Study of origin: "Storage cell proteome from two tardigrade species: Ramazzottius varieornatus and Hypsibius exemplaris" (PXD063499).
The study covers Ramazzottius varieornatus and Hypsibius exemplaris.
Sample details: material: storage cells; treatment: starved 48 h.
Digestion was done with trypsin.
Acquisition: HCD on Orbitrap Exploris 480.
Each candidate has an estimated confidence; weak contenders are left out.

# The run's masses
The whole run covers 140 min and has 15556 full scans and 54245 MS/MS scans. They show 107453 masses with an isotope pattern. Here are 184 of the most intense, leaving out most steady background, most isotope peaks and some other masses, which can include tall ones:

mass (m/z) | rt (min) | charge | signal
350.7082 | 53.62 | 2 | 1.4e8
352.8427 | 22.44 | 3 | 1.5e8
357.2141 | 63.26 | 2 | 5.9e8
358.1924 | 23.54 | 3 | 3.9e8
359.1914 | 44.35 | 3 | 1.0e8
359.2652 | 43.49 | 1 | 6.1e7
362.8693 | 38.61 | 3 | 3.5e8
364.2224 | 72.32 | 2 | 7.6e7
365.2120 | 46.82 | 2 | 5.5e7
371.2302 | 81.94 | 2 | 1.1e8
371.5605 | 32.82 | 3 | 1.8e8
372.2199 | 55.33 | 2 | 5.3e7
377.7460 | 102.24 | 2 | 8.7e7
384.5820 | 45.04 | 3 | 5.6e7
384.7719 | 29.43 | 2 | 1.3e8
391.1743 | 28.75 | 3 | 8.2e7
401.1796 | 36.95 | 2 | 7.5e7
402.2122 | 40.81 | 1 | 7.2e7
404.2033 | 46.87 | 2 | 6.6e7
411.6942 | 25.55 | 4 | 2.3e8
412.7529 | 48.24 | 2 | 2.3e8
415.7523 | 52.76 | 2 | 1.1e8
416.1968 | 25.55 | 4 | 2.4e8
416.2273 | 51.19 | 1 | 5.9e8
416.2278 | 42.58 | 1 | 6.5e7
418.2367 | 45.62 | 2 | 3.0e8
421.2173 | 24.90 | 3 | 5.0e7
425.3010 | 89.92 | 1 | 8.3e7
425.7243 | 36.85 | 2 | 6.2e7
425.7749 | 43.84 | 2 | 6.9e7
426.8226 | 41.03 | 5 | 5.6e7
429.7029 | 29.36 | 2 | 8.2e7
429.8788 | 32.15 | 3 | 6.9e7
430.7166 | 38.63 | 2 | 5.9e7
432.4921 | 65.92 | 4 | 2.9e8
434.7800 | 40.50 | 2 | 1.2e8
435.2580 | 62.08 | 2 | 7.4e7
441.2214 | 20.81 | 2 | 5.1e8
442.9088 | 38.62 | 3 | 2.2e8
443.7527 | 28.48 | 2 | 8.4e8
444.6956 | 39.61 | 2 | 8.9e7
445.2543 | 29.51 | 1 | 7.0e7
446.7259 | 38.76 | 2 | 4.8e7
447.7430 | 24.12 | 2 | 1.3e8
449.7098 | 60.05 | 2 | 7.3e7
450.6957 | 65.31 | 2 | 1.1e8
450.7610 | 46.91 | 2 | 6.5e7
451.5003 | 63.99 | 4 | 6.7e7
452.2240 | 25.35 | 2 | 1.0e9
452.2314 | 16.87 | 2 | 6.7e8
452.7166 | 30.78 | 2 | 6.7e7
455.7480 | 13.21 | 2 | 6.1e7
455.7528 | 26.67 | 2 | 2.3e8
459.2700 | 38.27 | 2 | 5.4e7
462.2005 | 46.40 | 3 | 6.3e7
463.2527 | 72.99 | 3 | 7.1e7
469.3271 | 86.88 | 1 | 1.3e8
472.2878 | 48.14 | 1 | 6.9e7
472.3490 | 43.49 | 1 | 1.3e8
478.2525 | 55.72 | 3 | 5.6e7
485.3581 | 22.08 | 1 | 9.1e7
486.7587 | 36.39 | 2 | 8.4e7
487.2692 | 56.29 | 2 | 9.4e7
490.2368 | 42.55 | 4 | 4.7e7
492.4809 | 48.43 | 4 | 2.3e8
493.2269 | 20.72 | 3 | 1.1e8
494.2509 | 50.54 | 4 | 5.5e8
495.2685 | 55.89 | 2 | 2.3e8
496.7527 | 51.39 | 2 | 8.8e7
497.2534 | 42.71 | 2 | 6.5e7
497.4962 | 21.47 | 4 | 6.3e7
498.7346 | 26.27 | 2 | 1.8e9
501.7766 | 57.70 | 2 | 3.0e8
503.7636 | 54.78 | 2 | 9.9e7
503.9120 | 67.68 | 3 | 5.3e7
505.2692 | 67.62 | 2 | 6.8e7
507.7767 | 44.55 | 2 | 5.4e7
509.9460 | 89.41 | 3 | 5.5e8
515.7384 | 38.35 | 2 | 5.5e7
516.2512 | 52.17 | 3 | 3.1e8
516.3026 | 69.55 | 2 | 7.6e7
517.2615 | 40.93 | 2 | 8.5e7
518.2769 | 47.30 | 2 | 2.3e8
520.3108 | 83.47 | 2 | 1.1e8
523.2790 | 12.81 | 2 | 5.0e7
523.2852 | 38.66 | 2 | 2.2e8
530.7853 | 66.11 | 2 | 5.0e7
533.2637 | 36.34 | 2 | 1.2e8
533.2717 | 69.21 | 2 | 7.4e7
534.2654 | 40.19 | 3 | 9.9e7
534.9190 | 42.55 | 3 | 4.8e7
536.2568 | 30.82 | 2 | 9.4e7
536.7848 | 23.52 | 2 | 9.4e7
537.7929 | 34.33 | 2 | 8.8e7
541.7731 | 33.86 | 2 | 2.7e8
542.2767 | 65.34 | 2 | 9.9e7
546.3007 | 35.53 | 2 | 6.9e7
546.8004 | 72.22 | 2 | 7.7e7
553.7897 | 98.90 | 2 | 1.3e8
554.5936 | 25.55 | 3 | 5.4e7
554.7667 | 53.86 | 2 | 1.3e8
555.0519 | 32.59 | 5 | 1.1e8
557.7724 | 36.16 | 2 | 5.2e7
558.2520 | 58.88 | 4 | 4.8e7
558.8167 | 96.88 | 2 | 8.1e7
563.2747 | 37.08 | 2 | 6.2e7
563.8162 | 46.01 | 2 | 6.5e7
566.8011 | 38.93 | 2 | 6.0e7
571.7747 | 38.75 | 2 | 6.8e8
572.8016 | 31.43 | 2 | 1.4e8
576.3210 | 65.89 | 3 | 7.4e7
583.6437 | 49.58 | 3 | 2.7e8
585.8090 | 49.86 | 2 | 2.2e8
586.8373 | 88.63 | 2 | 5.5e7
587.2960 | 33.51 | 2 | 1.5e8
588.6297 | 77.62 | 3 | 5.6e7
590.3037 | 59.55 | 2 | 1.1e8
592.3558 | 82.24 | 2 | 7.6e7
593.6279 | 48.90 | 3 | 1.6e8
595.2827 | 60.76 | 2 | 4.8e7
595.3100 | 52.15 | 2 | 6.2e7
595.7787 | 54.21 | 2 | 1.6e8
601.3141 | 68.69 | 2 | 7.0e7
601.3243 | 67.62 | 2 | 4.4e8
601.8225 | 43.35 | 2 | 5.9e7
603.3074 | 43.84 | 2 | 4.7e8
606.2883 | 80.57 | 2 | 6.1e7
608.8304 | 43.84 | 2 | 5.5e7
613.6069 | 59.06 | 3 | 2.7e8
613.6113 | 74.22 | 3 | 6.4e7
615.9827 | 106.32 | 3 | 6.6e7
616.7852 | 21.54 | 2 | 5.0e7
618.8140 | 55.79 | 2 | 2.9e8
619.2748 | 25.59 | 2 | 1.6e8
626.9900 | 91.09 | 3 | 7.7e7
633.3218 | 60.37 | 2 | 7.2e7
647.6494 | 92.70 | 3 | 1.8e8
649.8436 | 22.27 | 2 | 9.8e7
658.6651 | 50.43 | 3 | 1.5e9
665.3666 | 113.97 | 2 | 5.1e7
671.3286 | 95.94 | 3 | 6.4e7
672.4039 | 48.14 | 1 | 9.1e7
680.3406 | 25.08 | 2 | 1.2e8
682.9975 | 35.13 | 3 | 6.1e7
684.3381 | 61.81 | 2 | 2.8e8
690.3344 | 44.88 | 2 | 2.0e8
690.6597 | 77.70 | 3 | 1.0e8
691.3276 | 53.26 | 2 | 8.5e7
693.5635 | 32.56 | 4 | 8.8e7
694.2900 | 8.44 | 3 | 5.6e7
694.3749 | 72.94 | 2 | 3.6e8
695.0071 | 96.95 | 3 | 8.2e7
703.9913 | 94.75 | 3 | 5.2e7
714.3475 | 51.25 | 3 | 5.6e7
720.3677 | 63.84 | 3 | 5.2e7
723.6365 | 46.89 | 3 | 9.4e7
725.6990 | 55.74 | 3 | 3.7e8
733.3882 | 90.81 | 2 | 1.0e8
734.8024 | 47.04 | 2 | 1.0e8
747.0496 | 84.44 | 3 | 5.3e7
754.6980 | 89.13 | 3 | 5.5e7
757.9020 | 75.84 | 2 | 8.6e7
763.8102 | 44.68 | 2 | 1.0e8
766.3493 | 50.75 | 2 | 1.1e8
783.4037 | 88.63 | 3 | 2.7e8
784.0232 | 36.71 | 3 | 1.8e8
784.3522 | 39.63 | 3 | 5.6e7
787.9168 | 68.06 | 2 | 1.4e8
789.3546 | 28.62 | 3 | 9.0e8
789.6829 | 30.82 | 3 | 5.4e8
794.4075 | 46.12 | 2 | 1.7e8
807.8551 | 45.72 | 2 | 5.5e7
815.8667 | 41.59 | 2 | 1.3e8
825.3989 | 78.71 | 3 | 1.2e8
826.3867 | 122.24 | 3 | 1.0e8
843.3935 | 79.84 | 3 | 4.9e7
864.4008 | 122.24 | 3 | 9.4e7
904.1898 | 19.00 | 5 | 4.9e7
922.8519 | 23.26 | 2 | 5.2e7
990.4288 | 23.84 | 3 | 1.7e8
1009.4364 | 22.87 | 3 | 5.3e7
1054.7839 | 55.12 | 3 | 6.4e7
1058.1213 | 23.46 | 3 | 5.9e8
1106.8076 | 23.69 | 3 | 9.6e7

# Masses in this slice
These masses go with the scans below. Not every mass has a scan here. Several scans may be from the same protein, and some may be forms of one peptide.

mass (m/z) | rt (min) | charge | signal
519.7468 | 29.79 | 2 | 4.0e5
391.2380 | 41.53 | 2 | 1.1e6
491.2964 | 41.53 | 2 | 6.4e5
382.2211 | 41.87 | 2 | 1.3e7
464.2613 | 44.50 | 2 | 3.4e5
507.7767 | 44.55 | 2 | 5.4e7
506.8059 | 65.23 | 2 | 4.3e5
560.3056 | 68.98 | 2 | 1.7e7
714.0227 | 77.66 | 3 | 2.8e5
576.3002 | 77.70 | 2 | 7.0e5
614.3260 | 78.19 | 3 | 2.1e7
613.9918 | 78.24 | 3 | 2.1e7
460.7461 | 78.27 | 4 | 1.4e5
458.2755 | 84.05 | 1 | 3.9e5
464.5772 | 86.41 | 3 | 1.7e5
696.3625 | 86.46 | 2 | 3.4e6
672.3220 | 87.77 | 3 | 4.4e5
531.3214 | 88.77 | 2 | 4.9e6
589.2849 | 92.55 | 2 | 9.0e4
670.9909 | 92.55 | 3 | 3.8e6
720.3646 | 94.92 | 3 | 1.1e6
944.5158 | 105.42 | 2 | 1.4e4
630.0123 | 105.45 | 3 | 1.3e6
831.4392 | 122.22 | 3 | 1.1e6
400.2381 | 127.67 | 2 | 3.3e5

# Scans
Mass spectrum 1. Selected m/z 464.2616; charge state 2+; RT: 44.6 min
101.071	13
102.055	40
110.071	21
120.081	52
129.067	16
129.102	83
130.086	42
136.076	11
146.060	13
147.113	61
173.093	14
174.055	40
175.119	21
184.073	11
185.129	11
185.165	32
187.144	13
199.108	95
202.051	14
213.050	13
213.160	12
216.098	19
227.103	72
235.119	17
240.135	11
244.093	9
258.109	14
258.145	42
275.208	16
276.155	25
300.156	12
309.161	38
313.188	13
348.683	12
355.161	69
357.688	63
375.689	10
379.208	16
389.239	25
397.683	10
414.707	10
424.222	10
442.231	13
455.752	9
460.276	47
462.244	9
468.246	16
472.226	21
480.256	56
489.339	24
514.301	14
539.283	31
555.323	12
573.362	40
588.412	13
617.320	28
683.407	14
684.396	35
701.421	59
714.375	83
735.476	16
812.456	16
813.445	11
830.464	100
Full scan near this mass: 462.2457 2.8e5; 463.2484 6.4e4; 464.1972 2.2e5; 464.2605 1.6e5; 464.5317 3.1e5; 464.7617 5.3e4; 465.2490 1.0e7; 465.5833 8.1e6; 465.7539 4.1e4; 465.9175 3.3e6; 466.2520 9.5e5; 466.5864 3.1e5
Peptide candidates:
* PEQIALEK: very strong
Fragment assignments:
imm(Q)	101.071
imm(E)	102.055
y1-18	129.102
y1-17	130.086
y1	147.113
int(IA)	185.129
a2	199.108
b2	227.103
int(EQ)	258.109
y2-18	258.145
y2	276.155
int(QIA)	313.188
b3	355.161
y3	389.239
int(EQIA)	442.231
prec-17^2	455.752
y4	460.276
b4	468.246
b5	539.283
y5	573.362
y6-18	683.407
y6-17	684.396
y6	701.421
y7-18	812.456
y7	830.464

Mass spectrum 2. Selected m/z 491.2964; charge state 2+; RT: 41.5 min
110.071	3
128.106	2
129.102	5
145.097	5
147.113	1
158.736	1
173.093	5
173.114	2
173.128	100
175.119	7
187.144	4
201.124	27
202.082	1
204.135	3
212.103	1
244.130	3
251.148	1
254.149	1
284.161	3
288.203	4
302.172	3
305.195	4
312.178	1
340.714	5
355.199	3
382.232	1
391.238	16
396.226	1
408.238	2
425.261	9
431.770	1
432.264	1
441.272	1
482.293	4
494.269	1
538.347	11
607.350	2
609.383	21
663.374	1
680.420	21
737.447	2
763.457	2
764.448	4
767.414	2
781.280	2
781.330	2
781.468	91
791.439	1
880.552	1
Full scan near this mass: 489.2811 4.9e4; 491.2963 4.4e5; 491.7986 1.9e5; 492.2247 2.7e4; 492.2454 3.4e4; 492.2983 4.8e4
Peptide candidates:
* TVTAALHIR: very strong
Fragment assignments:
imm(H)	110.071
int(TA-28)	145.097
int(TA)	173.093
a2	173.128
y1	175.119
b2	201.124
int(TAA)	244.130
int(LH)	251.148
b3-18	284.161
y2	288.203
b3	302.172
y5^2	305.195
y6^2	340.714
b4-18	355.199
y7-18^2	382.232
y7^2	391.238
y3-17	408.238
y3	425.261
y8-18^2	431.770
prec-18^2	482.293
y4	538.347
y5	609.383
y6	680.420
y7-18	763.457
y7-17	764.448
y7	781.468

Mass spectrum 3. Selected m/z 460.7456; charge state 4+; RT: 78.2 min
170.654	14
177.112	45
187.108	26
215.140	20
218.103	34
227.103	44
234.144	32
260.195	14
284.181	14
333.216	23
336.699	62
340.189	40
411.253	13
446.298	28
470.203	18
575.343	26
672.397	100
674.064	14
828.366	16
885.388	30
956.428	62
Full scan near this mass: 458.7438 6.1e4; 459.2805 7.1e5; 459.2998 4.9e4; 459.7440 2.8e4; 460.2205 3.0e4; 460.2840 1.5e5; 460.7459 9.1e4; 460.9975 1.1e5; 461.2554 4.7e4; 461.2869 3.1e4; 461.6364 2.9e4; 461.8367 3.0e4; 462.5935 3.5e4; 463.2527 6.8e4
Peptide candidates:
* NDFHSVQGAVIPEIVSK: very strong
Fragment assignments:
int(SV)	187.108
y4-17^2	215.140
int(PE)	227.103
y2	234.144
y3	333.216
y6^2	336.699
int(IPE)	340.189
y4	446.298
b9-17^2	470.203
y5	575.343
y6	672.397
b7	828.366
b8	885.388
b9	956.428

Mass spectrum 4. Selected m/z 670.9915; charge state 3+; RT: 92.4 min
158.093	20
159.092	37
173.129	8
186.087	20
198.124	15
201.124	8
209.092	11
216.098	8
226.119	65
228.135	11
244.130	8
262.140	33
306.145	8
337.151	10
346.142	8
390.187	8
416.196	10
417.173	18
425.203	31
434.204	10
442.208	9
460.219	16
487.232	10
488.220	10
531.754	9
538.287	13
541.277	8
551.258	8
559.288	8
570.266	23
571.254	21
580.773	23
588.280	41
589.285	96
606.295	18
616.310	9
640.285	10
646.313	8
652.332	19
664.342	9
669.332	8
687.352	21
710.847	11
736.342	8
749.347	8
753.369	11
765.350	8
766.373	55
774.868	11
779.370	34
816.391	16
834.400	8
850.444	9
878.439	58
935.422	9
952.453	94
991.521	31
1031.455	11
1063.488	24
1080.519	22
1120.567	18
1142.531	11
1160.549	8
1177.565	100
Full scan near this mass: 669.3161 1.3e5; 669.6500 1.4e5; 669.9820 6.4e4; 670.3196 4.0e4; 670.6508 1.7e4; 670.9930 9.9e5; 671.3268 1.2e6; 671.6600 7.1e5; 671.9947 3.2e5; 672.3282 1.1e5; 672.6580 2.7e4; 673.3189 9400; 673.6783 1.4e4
Peptide candidates:
* QSFAATVEPQWNNLYDK: very strong
Fragment assignments:
imm(W)	159.092
int(TV-28)	173.129
int(PQ-28)	198.124
int(TV)	201.124
b2	216.098
int(PQ)	226.119
int(NL)	228.135
y2-18	244.130
y2	262.140
int(SFA)	306.145
b3-17	346.142
b4-18	416.196
b4-17	417.173
y3	425.203
b4	434.204
b5-18	487.232
y8-18^2	531.754
y4	538.287
y9-17^2	580.773
b6-18	588.280
y9^2	589.285
int(PQWNN)	640.285
y5	652.332
b7-18	687.352
y6-17	749.347
int(PQWNNL)	753.369
y6	766.373
b8-18	816.391
b8	834.400
y7-17	935.422
y7	952.453
y8-17	1063.488
y8	1080.519
y9	1177.565

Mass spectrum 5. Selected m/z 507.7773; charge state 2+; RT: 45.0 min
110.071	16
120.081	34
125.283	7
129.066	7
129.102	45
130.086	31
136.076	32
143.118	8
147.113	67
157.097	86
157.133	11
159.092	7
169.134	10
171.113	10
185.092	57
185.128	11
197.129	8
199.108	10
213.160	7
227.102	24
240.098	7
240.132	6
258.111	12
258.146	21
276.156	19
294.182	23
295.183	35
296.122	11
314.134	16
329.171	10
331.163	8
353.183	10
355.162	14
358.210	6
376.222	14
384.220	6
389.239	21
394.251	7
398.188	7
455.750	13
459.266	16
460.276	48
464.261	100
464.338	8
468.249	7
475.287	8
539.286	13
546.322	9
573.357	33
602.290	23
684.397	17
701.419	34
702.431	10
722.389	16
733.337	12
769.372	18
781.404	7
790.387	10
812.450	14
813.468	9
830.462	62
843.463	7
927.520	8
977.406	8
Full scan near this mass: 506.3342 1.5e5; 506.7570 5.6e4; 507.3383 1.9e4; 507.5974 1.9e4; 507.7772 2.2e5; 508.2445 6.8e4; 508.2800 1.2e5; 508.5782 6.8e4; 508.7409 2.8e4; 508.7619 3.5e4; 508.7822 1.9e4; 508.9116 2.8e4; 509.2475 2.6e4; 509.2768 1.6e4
Compared with scan 1, this peptide measures about 87.03 Da heavier. The peaks in common include that scan's y1, y2, y3, y4, y5, y6 and y7. Moved by the same mass: scan 1's b2 to 314.134 (b3 here).
Peptide candidates:
* SPEQIALEK: very strong
Fragment assignments:
y1-18	129.102
y1-17	130.086
y1	147.113
a2	157.097
int(IA-28)	157.133
b2	185.092
int(IA)	185.128
int(PE-28)	199.108
int(PE)	227.102
y2-18	258.146
y2	276.156
b3-18	296.122
b3	314.134
int(PEQ)	355.162
y3	389.239
y8-17^2	455.750
y4	460.276
y8^2	464.261
int(PEQIA)	539.286
y5	573.357
y6-17	684.397
y6	701.419
y7-18	812.450
y7	830.462
y8	927.520

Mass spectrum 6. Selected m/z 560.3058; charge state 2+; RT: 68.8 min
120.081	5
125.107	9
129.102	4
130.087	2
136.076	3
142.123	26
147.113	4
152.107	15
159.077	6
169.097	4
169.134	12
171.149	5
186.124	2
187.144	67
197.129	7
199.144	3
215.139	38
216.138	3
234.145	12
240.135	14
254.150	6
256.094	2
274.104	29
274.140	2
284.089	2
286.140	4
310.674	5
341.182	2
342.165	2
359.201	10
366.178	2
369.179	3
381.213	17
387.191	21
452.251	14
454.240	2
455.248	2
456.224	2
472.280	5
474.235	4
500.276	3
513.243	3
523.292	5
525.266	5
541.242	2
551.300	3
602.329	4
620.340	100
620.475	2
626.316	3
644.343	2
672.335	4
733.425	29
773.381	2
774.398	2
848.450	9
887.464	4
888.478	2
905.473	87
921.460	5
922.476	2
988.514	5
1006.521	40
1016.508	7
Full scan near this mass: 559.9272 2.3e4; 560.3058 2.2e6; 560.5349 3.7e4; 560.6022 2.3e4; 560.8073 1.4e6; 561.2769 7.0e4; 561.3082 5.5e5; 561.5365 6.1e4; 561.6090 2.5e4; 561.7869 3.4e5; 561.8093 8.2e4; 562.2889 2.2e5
Peptide candidates:
* LTGDLPAAFSK: very strong
Fragment assignments:
imm(F)	120.081
y1-18	129.102
y1-17	130.087
y1	147.113
int(TG)	159.077
int(PA)	169.097
a2	187.144
b2-18	197.129
b2	215.139
y2	234.145
int(PAA)	240.135
b3-18	254.150
int(TGD-18)	256.094
int(TGD)	274.104
int(GDL)	286.140
y6^2	310.674
b4-18	369.179
y3	381.213
b4	387.191
y4	452.251
a5	472.280
int(PAAFS)	474.235
b5	500.276
y5	523.292
prec-18^2	551.300
y6-18	602.329
y6	620.340
y7	733.425
y8	848.450
y9-18	887.464
y9	905.473
y10-18	988.514
y10	1006.521

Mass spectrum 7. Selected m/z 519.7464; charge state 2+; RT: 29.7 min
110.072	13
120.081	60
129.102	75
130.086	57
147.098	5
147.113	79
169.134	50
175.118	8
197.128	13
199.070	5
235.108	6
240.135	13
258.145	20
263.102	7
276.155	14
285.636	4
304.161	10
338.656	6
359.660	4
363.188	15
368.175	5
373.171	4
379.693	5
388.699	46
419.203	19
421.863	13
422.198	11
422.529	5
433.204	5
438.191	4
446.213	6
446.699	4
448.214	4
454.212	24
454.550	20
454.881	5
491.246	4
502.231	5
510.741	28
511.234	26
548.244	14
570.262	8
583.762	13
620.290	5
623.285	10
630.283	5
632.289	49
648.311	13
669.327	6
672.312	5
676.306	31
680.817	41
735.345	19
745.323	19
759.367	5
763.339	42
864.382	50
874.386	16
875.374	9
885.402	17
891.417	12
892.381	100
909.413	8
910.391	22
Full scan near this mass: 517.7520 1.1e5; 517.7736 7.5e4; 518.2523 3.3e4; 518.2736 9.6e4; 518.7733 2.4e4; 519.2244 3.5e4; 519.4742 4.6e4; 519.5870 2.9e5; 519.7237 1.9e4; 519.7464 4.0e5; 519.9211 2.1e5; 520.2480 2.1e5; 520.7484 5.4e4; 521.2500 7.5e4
Peptide candidates:
* FDREQSEK: very strong
Fragment assignments:
imm(F)	120.081
y1-18	129.102
y1-17	130.086
y1	147.113
a2	235.108
y2-18	258.145
b2	263.102
y2	276.155
b5^2	338.656
y3	363.188
b6-18^2	373.171
y6-18^2	379.693
y6^2	388.699
b3	419.203
y7^2	446.213
b7^2	446.699
y4	491.246
prec-18^2	510.741
prec-17^2	511.234
b4	548.244
y5	620.290
a5	648.311
b5	676.306
a6	735.345
b6-18	745.323
y6-17	759.367
b6	763.339
a7	864.382
y7	891.417
b7	892.381

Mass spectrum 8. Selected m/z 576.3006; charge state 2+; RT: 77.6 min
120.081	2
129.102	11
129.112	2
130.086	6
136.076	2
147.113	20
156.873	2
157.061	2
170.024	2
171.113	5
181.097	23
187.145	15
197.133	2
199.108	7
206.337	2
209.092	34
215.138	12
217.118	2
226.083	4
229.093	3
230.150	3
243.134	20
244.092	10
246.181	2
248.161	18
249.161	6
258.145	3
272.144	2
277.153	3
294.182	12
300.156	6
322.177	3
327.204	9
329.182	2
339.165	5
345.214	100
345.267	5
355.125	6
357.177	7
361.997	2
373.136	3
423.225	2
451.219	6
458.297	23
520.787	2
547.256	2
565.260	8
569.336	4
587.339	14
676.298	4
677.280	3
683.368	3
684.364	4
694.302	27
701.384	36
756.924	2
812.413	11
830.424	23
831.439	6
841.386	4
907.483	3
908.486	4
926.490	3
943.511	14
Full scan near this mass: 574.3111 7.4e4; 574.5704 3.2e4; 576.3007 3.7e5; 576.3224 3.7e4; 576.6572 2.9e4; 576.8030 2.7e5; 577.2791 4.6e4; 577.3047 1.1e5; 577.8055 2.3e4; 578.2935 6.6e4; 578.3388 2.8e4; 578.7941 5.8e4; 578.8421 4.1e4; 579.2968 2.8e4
Peptide candidates:
* (pyro)-QPLENELPTK: very strong
Fragment assignments:
y1-18	129.102
y1-17	130.086
y1	147.113
int(PT-28)	171.113
a2	181.097
int(PT)	199.108
b2	209.092
int(LE-28)	215.138
int(EN-18)	226.083
y2-18	230.150
int(LE)	243.134
int(EN)	244.092
y2	248.161
a3	294.182
b3	322.177
y3-18	327.204
int(LEN-18)	339.165
y3	345.214
int(ENE-18)	355.125
int(LEN)	357.177
int(ENE)	373.136
a4	423.225
b4	451.219
y4	458.297
y9^2	520.787
b5-18	547.256
b5	565.260
y5-18	569.336
y5	587.339
b6-18	676.298
b6-17	677.280
y6-18	683.368
y6-17	684.364
b6	694.302
y6	701.384
y7-18	812.413
y7	830.424
y8-17	926.490
y8	943.511

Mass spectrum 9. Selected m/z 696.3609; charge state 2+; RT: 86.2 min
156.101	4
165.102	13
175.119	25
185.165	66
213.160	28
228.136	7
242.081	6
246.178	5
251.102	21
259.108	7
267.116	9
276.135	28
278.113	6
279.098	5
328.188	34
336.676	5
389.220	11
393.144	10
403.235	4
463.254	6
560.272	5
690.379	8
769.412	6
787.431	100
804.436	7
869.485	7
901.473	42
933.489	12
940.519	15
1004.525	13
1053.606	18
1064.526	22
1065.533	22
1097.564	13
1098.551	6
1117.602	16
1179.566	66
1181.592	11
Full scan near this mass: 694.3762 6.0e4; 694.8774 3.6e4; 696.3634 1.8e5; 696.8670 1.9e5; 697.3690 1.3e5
Peptide candidates:
* LVDYNPSSLLDR: very strong
Fragment assignments:
y1	175.119
a2	185.165
b2	213.160
int(DY-28)	251.102
int(YN)	278.113
int(DY)	279.098
b3	328.188
int(DYN)	393.144
y3	403.235
y6	690.379
y7-18	769.412
y7	787.431
y8	901.473
y9	1064.526
y9 13C	1065.533
y10	1179.566

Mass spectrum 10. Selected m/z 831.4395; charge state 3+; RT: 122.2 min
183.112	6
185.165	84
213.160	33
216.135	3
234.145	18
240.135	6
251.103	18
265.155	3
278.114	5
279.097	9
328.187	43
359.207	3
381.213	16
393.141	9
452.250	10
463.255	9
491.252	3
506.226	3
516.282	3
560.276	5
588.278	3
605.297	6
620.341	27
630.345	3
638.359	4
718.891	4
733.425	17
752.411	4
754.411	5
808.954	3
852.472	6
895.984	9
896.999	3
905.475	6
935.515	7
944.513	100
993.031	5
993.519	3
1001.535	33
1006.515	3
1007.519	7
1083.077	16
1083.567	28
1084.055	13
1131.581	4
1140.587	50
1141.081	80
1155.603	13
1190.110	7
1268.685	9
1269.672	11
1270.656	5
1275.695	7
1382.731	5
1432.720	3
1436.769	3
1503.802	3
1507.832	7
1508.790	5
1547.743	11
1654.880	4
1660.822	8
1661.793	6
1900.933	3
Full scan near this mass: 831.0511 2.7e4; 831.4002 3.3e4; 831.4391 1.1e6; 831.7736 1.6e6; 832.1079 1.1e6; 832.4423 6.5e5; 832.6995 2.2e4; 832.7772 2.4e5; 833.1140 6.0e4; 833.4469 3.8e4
Against scan 9, this peptide measures about 1100.59 Da heavier. Shared peaks include scan 9's b2 and b3. Shifted by that mass: that scan's y1 to 1275.695 (y12 here), y3 to 1503.802 (y14 here).
Peptide candidates:
* LVDYNPSSLLDRLTGDLPAAFSK: very strong
Fragment assignments:
a2	185.165
b2	213.160
y2-18	216.135
y2	234.145
int(PAA)	240.135
int(DY-28)	251.103
int(YN)	278.114
int(DY)	279.097
b3	328.187
y3	381.213
int(DYN)	393.141
y4	452.250
a4	463.255
b4	491.252
b5	605.297
y6	620.341
y12^2	638.359
y7	733.425
y14^2	752.411
y15^2	808.954
y16^2	852.472
y17^2	895.984
y9	905.475
y18-18^2	935.515
y18^2	944.513
y19-17^2	993.031
y19^2	1001.535
y10	1006.515
y20^2	1083.077
y21-18^2	1131.581
y21^2	1140.587
y21^2 13C	1141.081
y22^2	1190.110
y12	1275.695
y14	1503.802

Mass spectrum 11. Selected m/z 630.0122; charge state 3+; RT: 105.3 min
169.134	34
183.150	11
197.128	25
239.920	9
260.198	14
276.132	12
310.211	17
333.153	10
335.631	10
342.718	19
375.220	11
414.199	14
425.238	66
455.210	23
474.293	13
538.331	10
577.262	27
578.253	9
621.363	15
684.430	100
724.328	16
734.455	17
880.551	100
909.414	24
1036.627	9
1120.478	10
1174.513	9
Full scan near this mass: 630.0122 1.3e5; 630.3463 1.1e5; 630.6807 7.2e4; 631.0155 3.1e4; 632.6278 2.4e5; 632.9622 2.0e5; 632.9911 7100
Peptide candidates:
* PSTQYFQGVPVPIVDIK: very strong
Fragment assignments:
int(VP-28)	169.134
int(VP)	197.128
y2	260.198
int(FQ)	276.132
int(VPI)	310.211
int(FQG)	333.153
y6^2	342.718
y3	375.220
b4	414.199
int(PIVD)	425.238
y4	474.293
b5	577.262
int(PVPIVD)	621.363
y6	684.430
b6	724.328
y8	880.551
b8	909.414
y10	1036.627

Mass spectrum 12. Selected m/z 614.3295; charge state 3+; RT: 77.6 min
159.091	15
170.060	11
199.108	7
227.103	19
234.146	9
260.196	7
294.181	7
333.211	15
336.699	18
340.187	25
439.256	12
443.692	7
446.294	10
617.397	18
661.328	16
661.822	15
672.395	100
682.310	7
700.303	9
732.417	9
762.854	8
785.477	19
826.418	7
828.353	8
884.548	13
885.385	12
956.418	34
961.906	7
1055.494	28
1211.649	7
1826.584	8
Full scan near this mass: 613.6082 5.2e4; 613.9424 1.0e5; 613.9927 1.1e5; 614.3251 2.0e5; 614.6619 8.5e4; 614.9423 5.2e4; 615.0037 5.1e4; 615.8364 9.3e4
Peptide candidates:
* NDFHSVQGAVIPEIVSK with an M+1 precursor: strong
Fragment assignments:
int(PE-28)	199.108
int(PE)	227.103
y2	234.146
y3	333.211
y6^2	336.699
int(IPE)	340.187
int(VIPE)	439.256
y4	446.294
y6	672.395
b6	700.303
y14^2	732.417
y7	785.477
b7	828.353
y8	884.548
b8	885.385
b9	956.418
b10	1055.494

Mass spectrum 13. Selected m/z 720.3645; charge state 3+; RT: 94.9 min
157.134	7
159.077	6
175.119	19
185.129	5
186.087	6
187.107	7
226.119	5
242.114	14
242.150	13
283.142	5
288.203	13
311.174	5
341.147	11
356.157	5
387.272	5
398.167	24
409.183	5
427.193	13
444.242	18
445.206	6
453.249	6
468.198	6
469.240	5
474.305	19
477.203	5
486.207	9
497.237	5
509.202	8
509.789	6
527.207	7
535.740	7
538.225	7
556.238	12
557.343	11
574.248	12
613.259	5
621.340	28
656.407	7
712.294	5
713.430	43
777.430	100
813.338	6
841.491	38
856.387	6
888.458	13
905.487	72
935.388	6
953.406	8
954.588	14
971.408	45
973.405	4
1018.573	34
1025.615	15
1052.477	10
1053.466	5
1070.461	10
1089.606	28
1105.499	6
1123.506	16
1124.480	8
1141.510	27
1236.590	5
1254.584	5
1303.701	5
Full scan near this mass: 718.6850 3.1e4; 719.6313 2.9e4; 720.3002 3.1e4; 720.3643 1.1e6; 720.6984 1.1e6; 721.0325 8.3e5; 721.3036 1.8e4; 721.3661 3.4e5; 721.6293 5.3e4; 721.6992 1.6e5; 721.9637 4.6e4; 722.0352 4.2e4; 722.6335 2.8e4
Peptide candidates:
* GTTGGAEGPQDVALQGVM(ox)SVIR: very strong
Fragment assignments:
int(AL-28)	157.134
b2	159.077
y1	175.119
int(AL)	185.129
int(QG)	186.087
int(SV)	187.107
int(PQ)	226.119
b3-18	242.114
int(LQ)	242.150
int(GPQ)	283.142
y2	288.203
y5^2	311.174
int(PQD)	341.147
b5-18	356.157
y3	387.272
int(GPQD)	398.167
b6-18	427.193
y8-18^2	444.242
b6	445.206
y8^2	453.249
y4	474.305
y9^2	509.789
b7-18	556.238
y5-64	557.343
b7	574.248
b8-18	613.259
y5	621.340
y6-64	656.407
y7-64	713.430
y7	777.430
y8-64	841.491
b10	856.387
y8-17	888.458
y8	905.487
b11-18	953.406
b11	971.408
y9	1018.573
y10-64	1025.615
y10	1089.606
b13-18	1123.506
b13-17	1124.480
b13	1141.510
b14-18	1236.590
y12	1303.701

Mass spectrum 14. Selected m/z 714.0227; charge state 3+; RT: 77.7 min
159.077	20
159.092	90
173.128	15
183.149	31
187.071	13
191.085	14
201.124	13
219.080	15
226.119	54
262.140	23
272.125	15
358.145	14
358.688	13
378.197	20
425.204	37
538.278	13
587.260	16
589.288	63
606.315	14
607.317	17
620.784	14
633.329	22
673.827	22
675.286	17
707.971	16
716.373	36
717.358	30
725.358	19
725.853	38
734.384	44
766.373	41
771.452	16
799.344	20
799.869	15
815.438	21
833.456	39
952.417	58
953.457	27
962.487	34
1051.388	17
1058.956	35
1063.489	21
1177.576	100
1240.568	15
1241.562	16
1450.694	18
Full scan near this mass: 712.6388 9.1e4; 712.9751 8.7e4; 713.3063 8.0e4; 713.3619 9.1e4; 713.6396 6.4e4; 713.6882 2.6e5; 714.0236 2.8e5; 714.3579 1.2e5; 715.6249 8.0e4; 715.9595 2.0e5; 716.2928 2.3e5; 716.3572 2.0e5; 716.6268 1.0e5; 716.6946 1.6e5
Peptide candidates:
* KQSFAATVEPQWNNLYDK with an M+1 precursor: strong
Fragment assignments:
imm(W)	159.092
int(TV-28)	173.128
int(TV)	201.124
int(PQ)	226.119
y2	262.140
b7-18^2	358.688
y3	425.204
y4	538.278
y9^2	589.288
b6	633.329
b7-18	716.373
b7-17	717.358
b7	734.384
y6	766.373
b8-18	815.438
b8	833.456
b9	962.487
y8-17	1063.489
y9	1177.576

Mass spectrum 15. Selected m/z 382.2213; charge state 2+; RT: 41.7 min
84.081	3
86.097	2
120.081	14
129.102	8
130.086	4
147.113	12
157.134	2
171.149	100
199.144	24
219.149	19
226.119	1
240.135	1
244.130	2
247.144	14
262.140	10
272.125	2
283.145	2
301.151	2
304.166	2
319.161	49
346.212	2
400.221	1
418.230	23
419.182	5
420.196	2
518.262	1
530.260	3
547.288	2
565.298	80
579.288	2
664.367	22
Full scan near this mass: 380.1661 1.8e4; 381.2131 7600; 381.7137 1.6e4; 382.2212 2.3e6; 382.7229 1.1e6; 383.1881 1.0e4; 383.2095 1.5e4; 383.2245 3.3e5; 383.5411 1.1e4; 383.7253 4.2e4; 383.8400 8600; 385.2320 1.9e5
Peptide candidates:
* VVFVGDK: very strong
Fragment assignments:
imm(K-17)	84.081
imm(F)	120.081
y1-18	129.102
y1-17	130.086
y1	147.113
a2	171.149
b2	199.144
int(VF-28)	219.149
y2-18	244.130
int(VF)	247.144
y2	262.140
int(VGD)	272.125
y3-18	301.151
int(FVG)	304.166
y3	319.161
b3	346.212
y4-18	400.221
y4	418.230
y5-18	547.288
y5	565.298
y6	664.367

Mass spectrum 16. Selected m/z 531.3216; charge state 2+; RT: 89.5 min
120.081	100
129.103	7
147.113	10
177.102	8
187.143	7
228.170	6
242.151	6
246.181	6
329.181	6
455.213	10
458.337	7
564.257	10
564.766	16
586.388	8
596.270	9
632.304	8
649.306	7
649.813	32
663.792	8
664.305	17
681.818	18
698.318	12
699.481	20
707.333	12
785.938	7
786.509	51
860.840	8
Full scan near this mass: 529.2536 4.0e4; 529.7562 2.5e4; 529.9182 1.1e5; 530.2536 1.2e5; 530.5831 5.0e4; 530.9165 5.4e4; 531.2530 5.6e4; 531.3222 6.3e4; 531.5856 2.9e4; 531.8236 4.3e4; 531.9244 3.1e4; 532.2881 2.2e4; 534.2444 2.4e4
Peptide candidates:
* AGFSLQLVVK: very strong
Fragment assignments:
imm(F)	120.081
y1-18	129.103
y1	147.113
y2-18	228.170
int(LQ)	242.151
y2	246.181
int(SLQ)	329.181
y4	458.337
y5	586.388
y6	699.481
y7	786.509

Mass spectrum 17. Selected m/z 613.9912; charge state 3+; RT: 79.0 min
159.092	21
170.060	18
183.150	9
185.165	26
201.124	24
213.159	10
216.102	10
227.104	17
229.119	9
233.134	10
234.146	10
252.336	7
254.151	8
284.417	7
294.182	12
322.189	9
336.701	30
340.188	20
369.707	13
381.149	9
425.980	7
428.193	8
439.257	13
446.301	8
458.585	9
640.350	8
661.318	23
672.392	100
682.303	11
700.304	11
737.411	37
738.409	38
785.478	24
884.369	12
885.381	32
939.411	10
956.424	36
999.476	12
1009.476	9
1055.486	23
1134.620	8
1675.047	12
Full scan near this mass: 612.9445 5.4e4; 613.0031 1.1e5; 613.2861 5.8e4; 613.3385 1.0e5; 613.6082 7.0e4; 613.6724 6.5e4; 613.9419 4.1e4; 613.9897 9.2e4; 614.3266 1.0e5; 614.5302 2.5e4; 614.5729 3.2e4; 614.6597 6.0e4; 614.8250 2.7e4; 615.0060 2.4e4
Same neutral mass as scan 3, in a different charge state. Recurring here: scan 3's b8, b9, y2, y4, y6 and y6^2.
Peptide candidates:
* NDFHSVQGAVIPEIVSK: strong
Fragment assignments:
int(VI-28)	185.165
int(VI)	213.159
int(PE)	227.104
y2	234.146
y6^2	336.701
int(IPE)	340.188
int(VIPE)	439.257
y4	446.301
y6	672.392
b6-18	682.303
b6	700.304
y7	785.478
b8	885.381
b9-17	939.411
b9	956.424
b10	1055.486

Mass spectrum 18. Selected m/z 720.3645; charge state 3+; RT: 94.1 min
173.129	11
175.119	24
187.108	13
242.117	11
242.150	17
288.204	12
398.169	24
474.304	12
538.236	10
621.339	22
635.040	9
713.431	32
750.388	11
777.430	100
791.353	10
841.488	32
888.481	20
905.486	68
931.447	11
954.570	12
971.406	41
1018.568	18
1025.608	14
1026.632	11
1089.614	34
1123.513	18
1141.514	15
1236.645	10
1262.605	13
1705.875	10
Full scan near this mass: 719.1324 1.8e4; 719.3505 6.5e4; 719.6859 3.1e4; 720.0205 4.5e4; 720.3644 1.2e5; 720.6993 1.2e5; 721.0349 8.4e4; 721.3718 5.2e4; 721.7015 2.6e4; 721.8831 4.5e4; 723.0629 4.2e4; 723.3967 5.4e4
Same precursor as scan 13. Recurring here: that scan's y1, y2, y4, y5, y7, y8, y9 and y10.
Peptide candidates:
* GTTGGAEGPQDVALQGVM(ox)SVIR: strong
Fragment assignments:
y1	175.119
int(SV)	187.108
b3-18	242.117
int(LQ)	242.150
y2	288.204
int(GPQD)	398.169
y4	474.304
y5	621.339
y7-64	713.431
y7	777.430
y8-64	841.488
y8	905.486
y9-64	954.570
b11	971.406
y9	1018.568
y10-64	1025.608
y10	1089.614
b13-18	1123.513
b13	1141.514

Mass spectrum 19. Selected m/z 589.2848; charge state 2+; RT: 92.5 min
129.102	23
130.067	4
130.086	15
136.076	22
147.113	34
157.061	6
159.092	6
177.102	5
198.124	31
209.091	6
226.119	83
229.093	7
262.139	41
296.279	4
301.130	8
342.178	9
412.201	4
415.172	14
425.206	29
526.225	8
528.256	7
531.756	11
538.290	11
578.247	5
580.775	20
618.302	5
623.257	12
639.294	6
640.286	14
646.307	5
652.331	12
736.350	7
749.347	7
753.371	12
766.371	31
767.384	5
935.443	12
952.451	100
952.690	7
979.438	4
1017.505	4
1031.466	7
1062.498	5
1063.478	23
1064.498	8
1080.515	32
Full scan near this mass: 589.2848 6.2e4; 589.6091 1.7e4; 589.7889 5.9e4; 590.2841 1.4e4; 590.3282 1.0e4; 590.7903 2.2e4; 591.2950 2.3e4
Compared with scan 4, this peptide measures about 833.40 Da lighter. The two peak together, so the shorter may have broken off the longer in the ion source. Recurring here: scan 4's y2, y3, y4, y5, y6, y7 and y8.
Peptide candidates:
* PQWNNLYDK: very strong
Fragment assignments:
y1-18	129.102
y1-17	130.086
imm(Y)	136.076
y1	147.113
imm(W)	159.092
a2	198.124
b2-17	209.091
b2	226.119
int(NN)	229.093
y2	262.139
int(WN)	301.130
int(NNL)	342.178
b3	412.201
int(WNN)	415.172
y3	425.206
int(WNNL)	528.256
y8-18^2	531.756
y4	538.290
prec-17^2	580.775
b5-17	623.257
b5	640.286
y5	652.331
b6-17	736.350
y6-17	749.347
b6	753.371
y6	766.371
y7-17	935.443
y7	952.451
b8	1031.466
y8-18	1062.498
y8-17	1063.478
y8	1080.515

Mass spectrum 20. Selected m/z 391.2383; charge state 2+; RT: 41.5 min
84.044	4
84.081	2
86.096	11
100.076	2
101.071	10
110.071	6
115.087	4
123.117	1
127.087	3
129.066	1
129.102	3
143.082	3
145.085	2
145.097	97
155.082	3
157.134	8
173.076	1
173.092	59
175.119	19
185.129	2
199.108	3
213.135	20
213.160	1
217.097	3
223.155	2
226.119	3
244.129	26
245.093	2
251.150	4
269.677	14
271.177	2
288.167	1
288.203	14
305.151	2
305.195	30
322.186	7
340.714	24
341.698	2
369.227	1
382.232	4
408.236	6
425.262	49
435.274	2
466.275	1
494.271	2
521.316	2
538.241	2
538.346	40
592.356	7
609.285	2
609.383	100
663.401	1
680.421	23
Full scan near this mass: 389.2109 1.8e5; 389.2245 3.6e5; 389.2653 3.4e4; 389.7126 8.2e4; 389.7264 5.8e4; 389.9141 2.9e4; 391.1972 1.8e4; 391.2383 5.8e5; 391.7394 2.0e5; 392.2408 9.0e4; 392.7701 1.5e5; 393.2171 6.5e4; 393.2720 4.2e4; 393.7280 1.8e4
Against scan 2, this peptide measures about 200.12 Da lighter. The two peak together, so the shorter may have broken off the longer in the ion source. Shared peaks include scan 2's y1, y2, y3, y4, y5, y5^2, y6 and y6^2.
Peptide candidates:
* TAALHIR: very strong
Fragment assignments:
imm(L/I)	86.096
imm(H)	110.071
int(AA-28)	115.087
int(AA)	143.082
a2	145.097
b2-18	155.082
int(AL-28)	157.134
b2	173.092
y1	175.119
int(AL)	185.129
int(LH-28)	223.155
b3-18	226.119
b3	244.129
int(LH)	251.150
y4^2	269.677
y2-17	271.177
y2	288.203
y5^2	305.195
int(ALH)	322.186
y6^2	340.714
prec-18^2	382.232
y3-17	408.236
y3	425.262
int(ALHI)	435.274
a5	466.275
b5	494.271
y4-17	521.316
y4	538.346
y5-17	592.356
y5	609.383
y6	680.421

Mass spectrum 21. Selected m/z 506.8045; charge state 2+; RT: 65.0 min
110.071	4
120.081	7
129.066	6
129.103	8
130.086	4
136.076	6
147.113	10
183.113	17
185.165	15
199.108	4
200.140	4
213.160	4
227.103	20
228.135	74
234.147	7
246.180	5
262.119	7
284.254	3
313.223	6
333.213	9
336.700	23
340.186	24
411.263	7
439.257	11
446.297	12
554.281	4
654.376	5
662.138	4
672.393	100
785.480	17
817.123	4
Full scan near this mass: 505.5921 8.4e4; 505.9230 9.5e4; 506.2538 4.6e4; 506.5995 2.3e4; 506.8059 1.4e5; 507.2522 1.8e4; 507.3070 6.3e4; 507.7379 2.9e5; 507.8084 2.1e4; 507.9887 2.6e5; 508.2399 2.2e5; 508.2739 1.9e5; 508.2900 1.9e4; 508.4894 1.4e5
Relative to scan 17, this peptide measures about 827.36 Da lighter. Shared peaks include scan 17's y2, y4, y6, y6^2 and y7. Moved by the same mass: that scan's b9 to 129.066 (b2 here), b10 to 228.135 (b3 here).
Peptide candidates:
* GAVIPEIVSK: very strong
Fragment assignments:
b2	129.066
y1-18	129.103
y1-17	130.086
y1	147.113
int(VI-28)	185.165
int(PE-28)	199.108
a3	200.140
int(VI)	213.160
int(PE)	227.103
b3	228.135
y2	234.147
y3	333.213
y6^2	336.700
int(IPE)	340.186
int(VIPE)	439.257
y4	446.297
y6-18	654.376
y6	672.393
y7	785.480

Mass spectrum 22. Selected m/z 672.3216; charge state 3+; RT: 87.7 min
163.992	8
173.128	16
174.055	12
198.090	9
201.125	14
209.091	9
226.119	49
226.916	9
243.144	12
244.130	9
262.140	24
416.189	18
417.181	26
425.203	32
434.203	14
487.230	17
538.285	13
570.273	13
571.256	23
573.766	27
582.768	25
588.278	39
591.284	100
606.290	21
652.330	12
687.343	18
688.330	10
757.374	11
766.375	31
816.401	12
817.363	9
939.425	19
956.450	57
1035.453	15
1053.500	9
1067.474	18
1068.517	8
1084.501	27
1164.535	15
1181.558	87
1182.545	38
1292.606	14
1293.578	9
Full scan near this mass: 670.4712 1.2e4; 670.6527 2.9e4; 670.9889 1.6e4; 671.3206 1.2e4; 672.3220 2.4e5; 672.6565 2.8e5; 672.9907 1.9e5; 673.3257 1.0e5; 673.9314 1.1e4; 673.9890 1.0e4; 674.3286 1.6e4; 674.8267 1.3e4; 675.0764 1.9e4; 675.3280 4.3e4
Against scan 4, the neutral mass is about 3.99 Da heavier. Shared peaks include scan 4's b4, y2, y3, y4, y5 and y6. Shifted by that mass, divided by the ion's charge: scan 4's y7 to 956.450, y8 to 1084.501, y9 to 1181.558, y9^2 to 591.284.
Peptide candidates:
* QSFAATVEPQW(kyn)NNLYDK: strong
Fragment assignments:
int(TV-28)	173.128
b2-18	198.090
int(TV)	201.125
int(PQ)	226.119
y2-18	244.130
y2	262.140
b4-18	416.189
b4-17	417.181
y3	425.203
b4	434.203
b5-18	487.230
y4	538.285
y9-17^2	582.768
b6-18	588.278
y9^2	591.284
b6	606.290
y5	652.330
b7-18	687.343
b7-17	688.330
y6	766.375
y7-17	939.425
y7	956.450
y8-17	1067.474
y8	1084.501
y9-17	1164.535
y9	1181.558
y10-17	1293.578

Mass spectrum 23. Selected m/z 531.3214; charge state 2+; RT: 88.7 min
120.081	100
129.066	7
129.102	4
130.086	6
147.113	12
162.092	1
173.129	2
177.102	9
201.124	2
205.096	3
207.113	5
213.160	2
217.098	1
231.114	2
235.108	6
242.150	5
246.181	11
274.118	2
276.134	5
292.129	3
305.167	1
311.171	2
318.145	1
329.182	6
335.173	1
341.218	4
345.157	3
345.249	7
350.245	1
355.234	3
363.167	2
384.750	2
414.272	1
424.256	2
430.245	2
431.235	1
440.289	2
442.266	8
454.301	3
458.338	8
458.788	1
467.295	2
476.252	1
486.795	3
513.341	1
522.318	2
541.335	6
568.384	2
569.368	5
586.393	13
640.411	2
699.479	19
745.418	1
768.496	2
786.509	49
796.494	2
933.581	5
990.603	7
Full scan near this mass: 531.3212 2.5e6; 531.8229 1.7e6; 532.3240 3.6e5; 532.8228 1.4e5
The same precursor as scan 16. Recurring here: that scan's y1, y2, y4, y5, y6 and y7.
Peptide candidates:
* AGFSLQLVVK: very strong
Fragment assignments:
imm(F)	120.081
b2	129.066
y1-18	129.102
y1-17	130.086
y1	147.113
int(SL-28)	173.129
int(GF-28)	177.102
int(SL)	201.124
int(GF)	205.096
int(FS-28)	207.113
int(LV)	213.160
int(FS-18)	217.098
int(FS)	235.108
int(LQ)	242.150
y2	246.181
int(GFS-18)	274.118
b3	276.134
int(GFS)	292.129
int(SLQ-18)	311.171
int(SLQ)	329.182
a4	335.173
int(QLV)	341.218
b4-18	345.157
y3	345.249
y6^2	350.245
int(LQL)	355.234
b4	363.167
y7-18^2	384.750
int(QLVV)	440.289
int(SLQL)	442.266
int(LQLV)	454.301
y4	458.338
y8^2	467.295
b5	476.252
y9-18^2	486.795
prec-18^2	522.318
y5-17	569.368
y5	586.393
y6	699.479
y7-18	768.496
y7	786.509
y8	933.581
y9	990.603

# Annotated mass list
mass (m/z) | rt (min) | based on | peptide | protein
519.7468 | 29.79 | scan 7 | FDREQSEK | Vitellogenin (A0A1D1UN12)
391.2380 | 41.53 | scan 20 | TAALHIR | Vitellogenin (A0A1D1UN12)
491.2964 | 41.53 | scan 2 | TVTAALHIR | Vitellogenin (A0A1D1UN12)
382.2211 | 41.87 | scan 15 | VVFVGDK | Vitellogenin (A0A1D1UN12)
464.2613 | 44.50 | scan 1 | PEQIALEK | Vitellogenin (A0A1D1UN12)
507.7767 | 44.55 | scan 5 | SPEQIALEK | Vitellogenin (A0A1D1UN12)
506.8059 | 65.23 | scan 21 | GAVIPEIVSK | Vitellogenin (A0A1D1UN12)
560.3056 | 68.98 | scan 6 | LTGDLPAAFSK | Vitellogenin (A0A1D1UN12)
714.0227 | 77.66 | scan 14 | KQSFAATVEPQWNNLYDK with an M+1 precursor | Vitellogenin (A0A1D1UN12)
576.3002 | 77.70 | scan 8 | (pyro)-QPLENELPTK | Vitellogenin (A0A1D1UN12)
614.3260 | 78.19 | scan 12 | NDFHSVQGAVIPEIVSK with an M+1 precursor | Vitellogenin (A0A1D1UN12)
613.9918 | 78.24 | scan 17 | NDFHSVQGAVIPEIVSK | Vitellogenin (A0A1D1UN12)
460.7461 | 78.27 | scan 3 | NDFHSVQGAVIPEIVSK | Vitellogenin (A0A1D1UN12)
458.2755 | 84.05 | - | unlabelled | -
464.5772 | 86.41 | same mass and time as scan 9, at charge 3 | LVDYNPSSLLDR | Vitellogenin (A0A1D1UN12)
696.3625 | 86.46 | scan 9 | LVDYNPSSLLDR | Vitellogenin (A0A1D1UN12)
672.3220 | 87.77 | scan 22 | QSFAATVEPQW(kyn)NNLYDK | Vitellogenin (A0A1D1UN12)
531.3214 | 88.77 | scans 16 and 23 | AGFSLQLVVK | Vitellogenin (A0A1D1UN12)
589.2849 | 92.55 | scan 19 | PQWNNLYDK | Vitellogenin (A0A1D1UN12)
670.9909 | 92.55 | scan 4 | QSFAATVEPQWNNLYDK | Vitellogenin (A0A1D1UN12)
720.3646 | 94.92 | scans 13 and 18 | GTTGGAEGPQDVALQGVM(ox)SVIR | Vitellogenin (A0A1D1UN12)
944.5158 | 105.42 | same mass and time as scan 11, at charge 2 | PSTQYFQGVPVPIVDIK | Vitellogenin (A0A1D1UN12)
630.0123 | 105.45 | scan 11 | PSTQYFQGVPVPIVDIK | Vitellogenin (A0A1D1UN12)
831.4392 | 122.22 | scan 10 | LVDYNPSSLLDRLTGDLPAAFSK | Vitellogenin (A0A1D1UN12)
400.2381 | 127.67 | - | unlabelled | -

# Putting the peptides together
- Scans 1, 2, 3, 4, 5, 6, 7, 8, 9, 10, 11, 12, 13, 14, 15, 16, 17, 18, 19, 20, 21, 22 and 23: 18 peptides of Vitellogenin (RvY_01318-1, A0A1D1UN12). These scans cover residues 1076-1083, 1090-1099, 1120-1136, 1201-1250, 1254-1285 and 1356-1388 of its 1860 residues.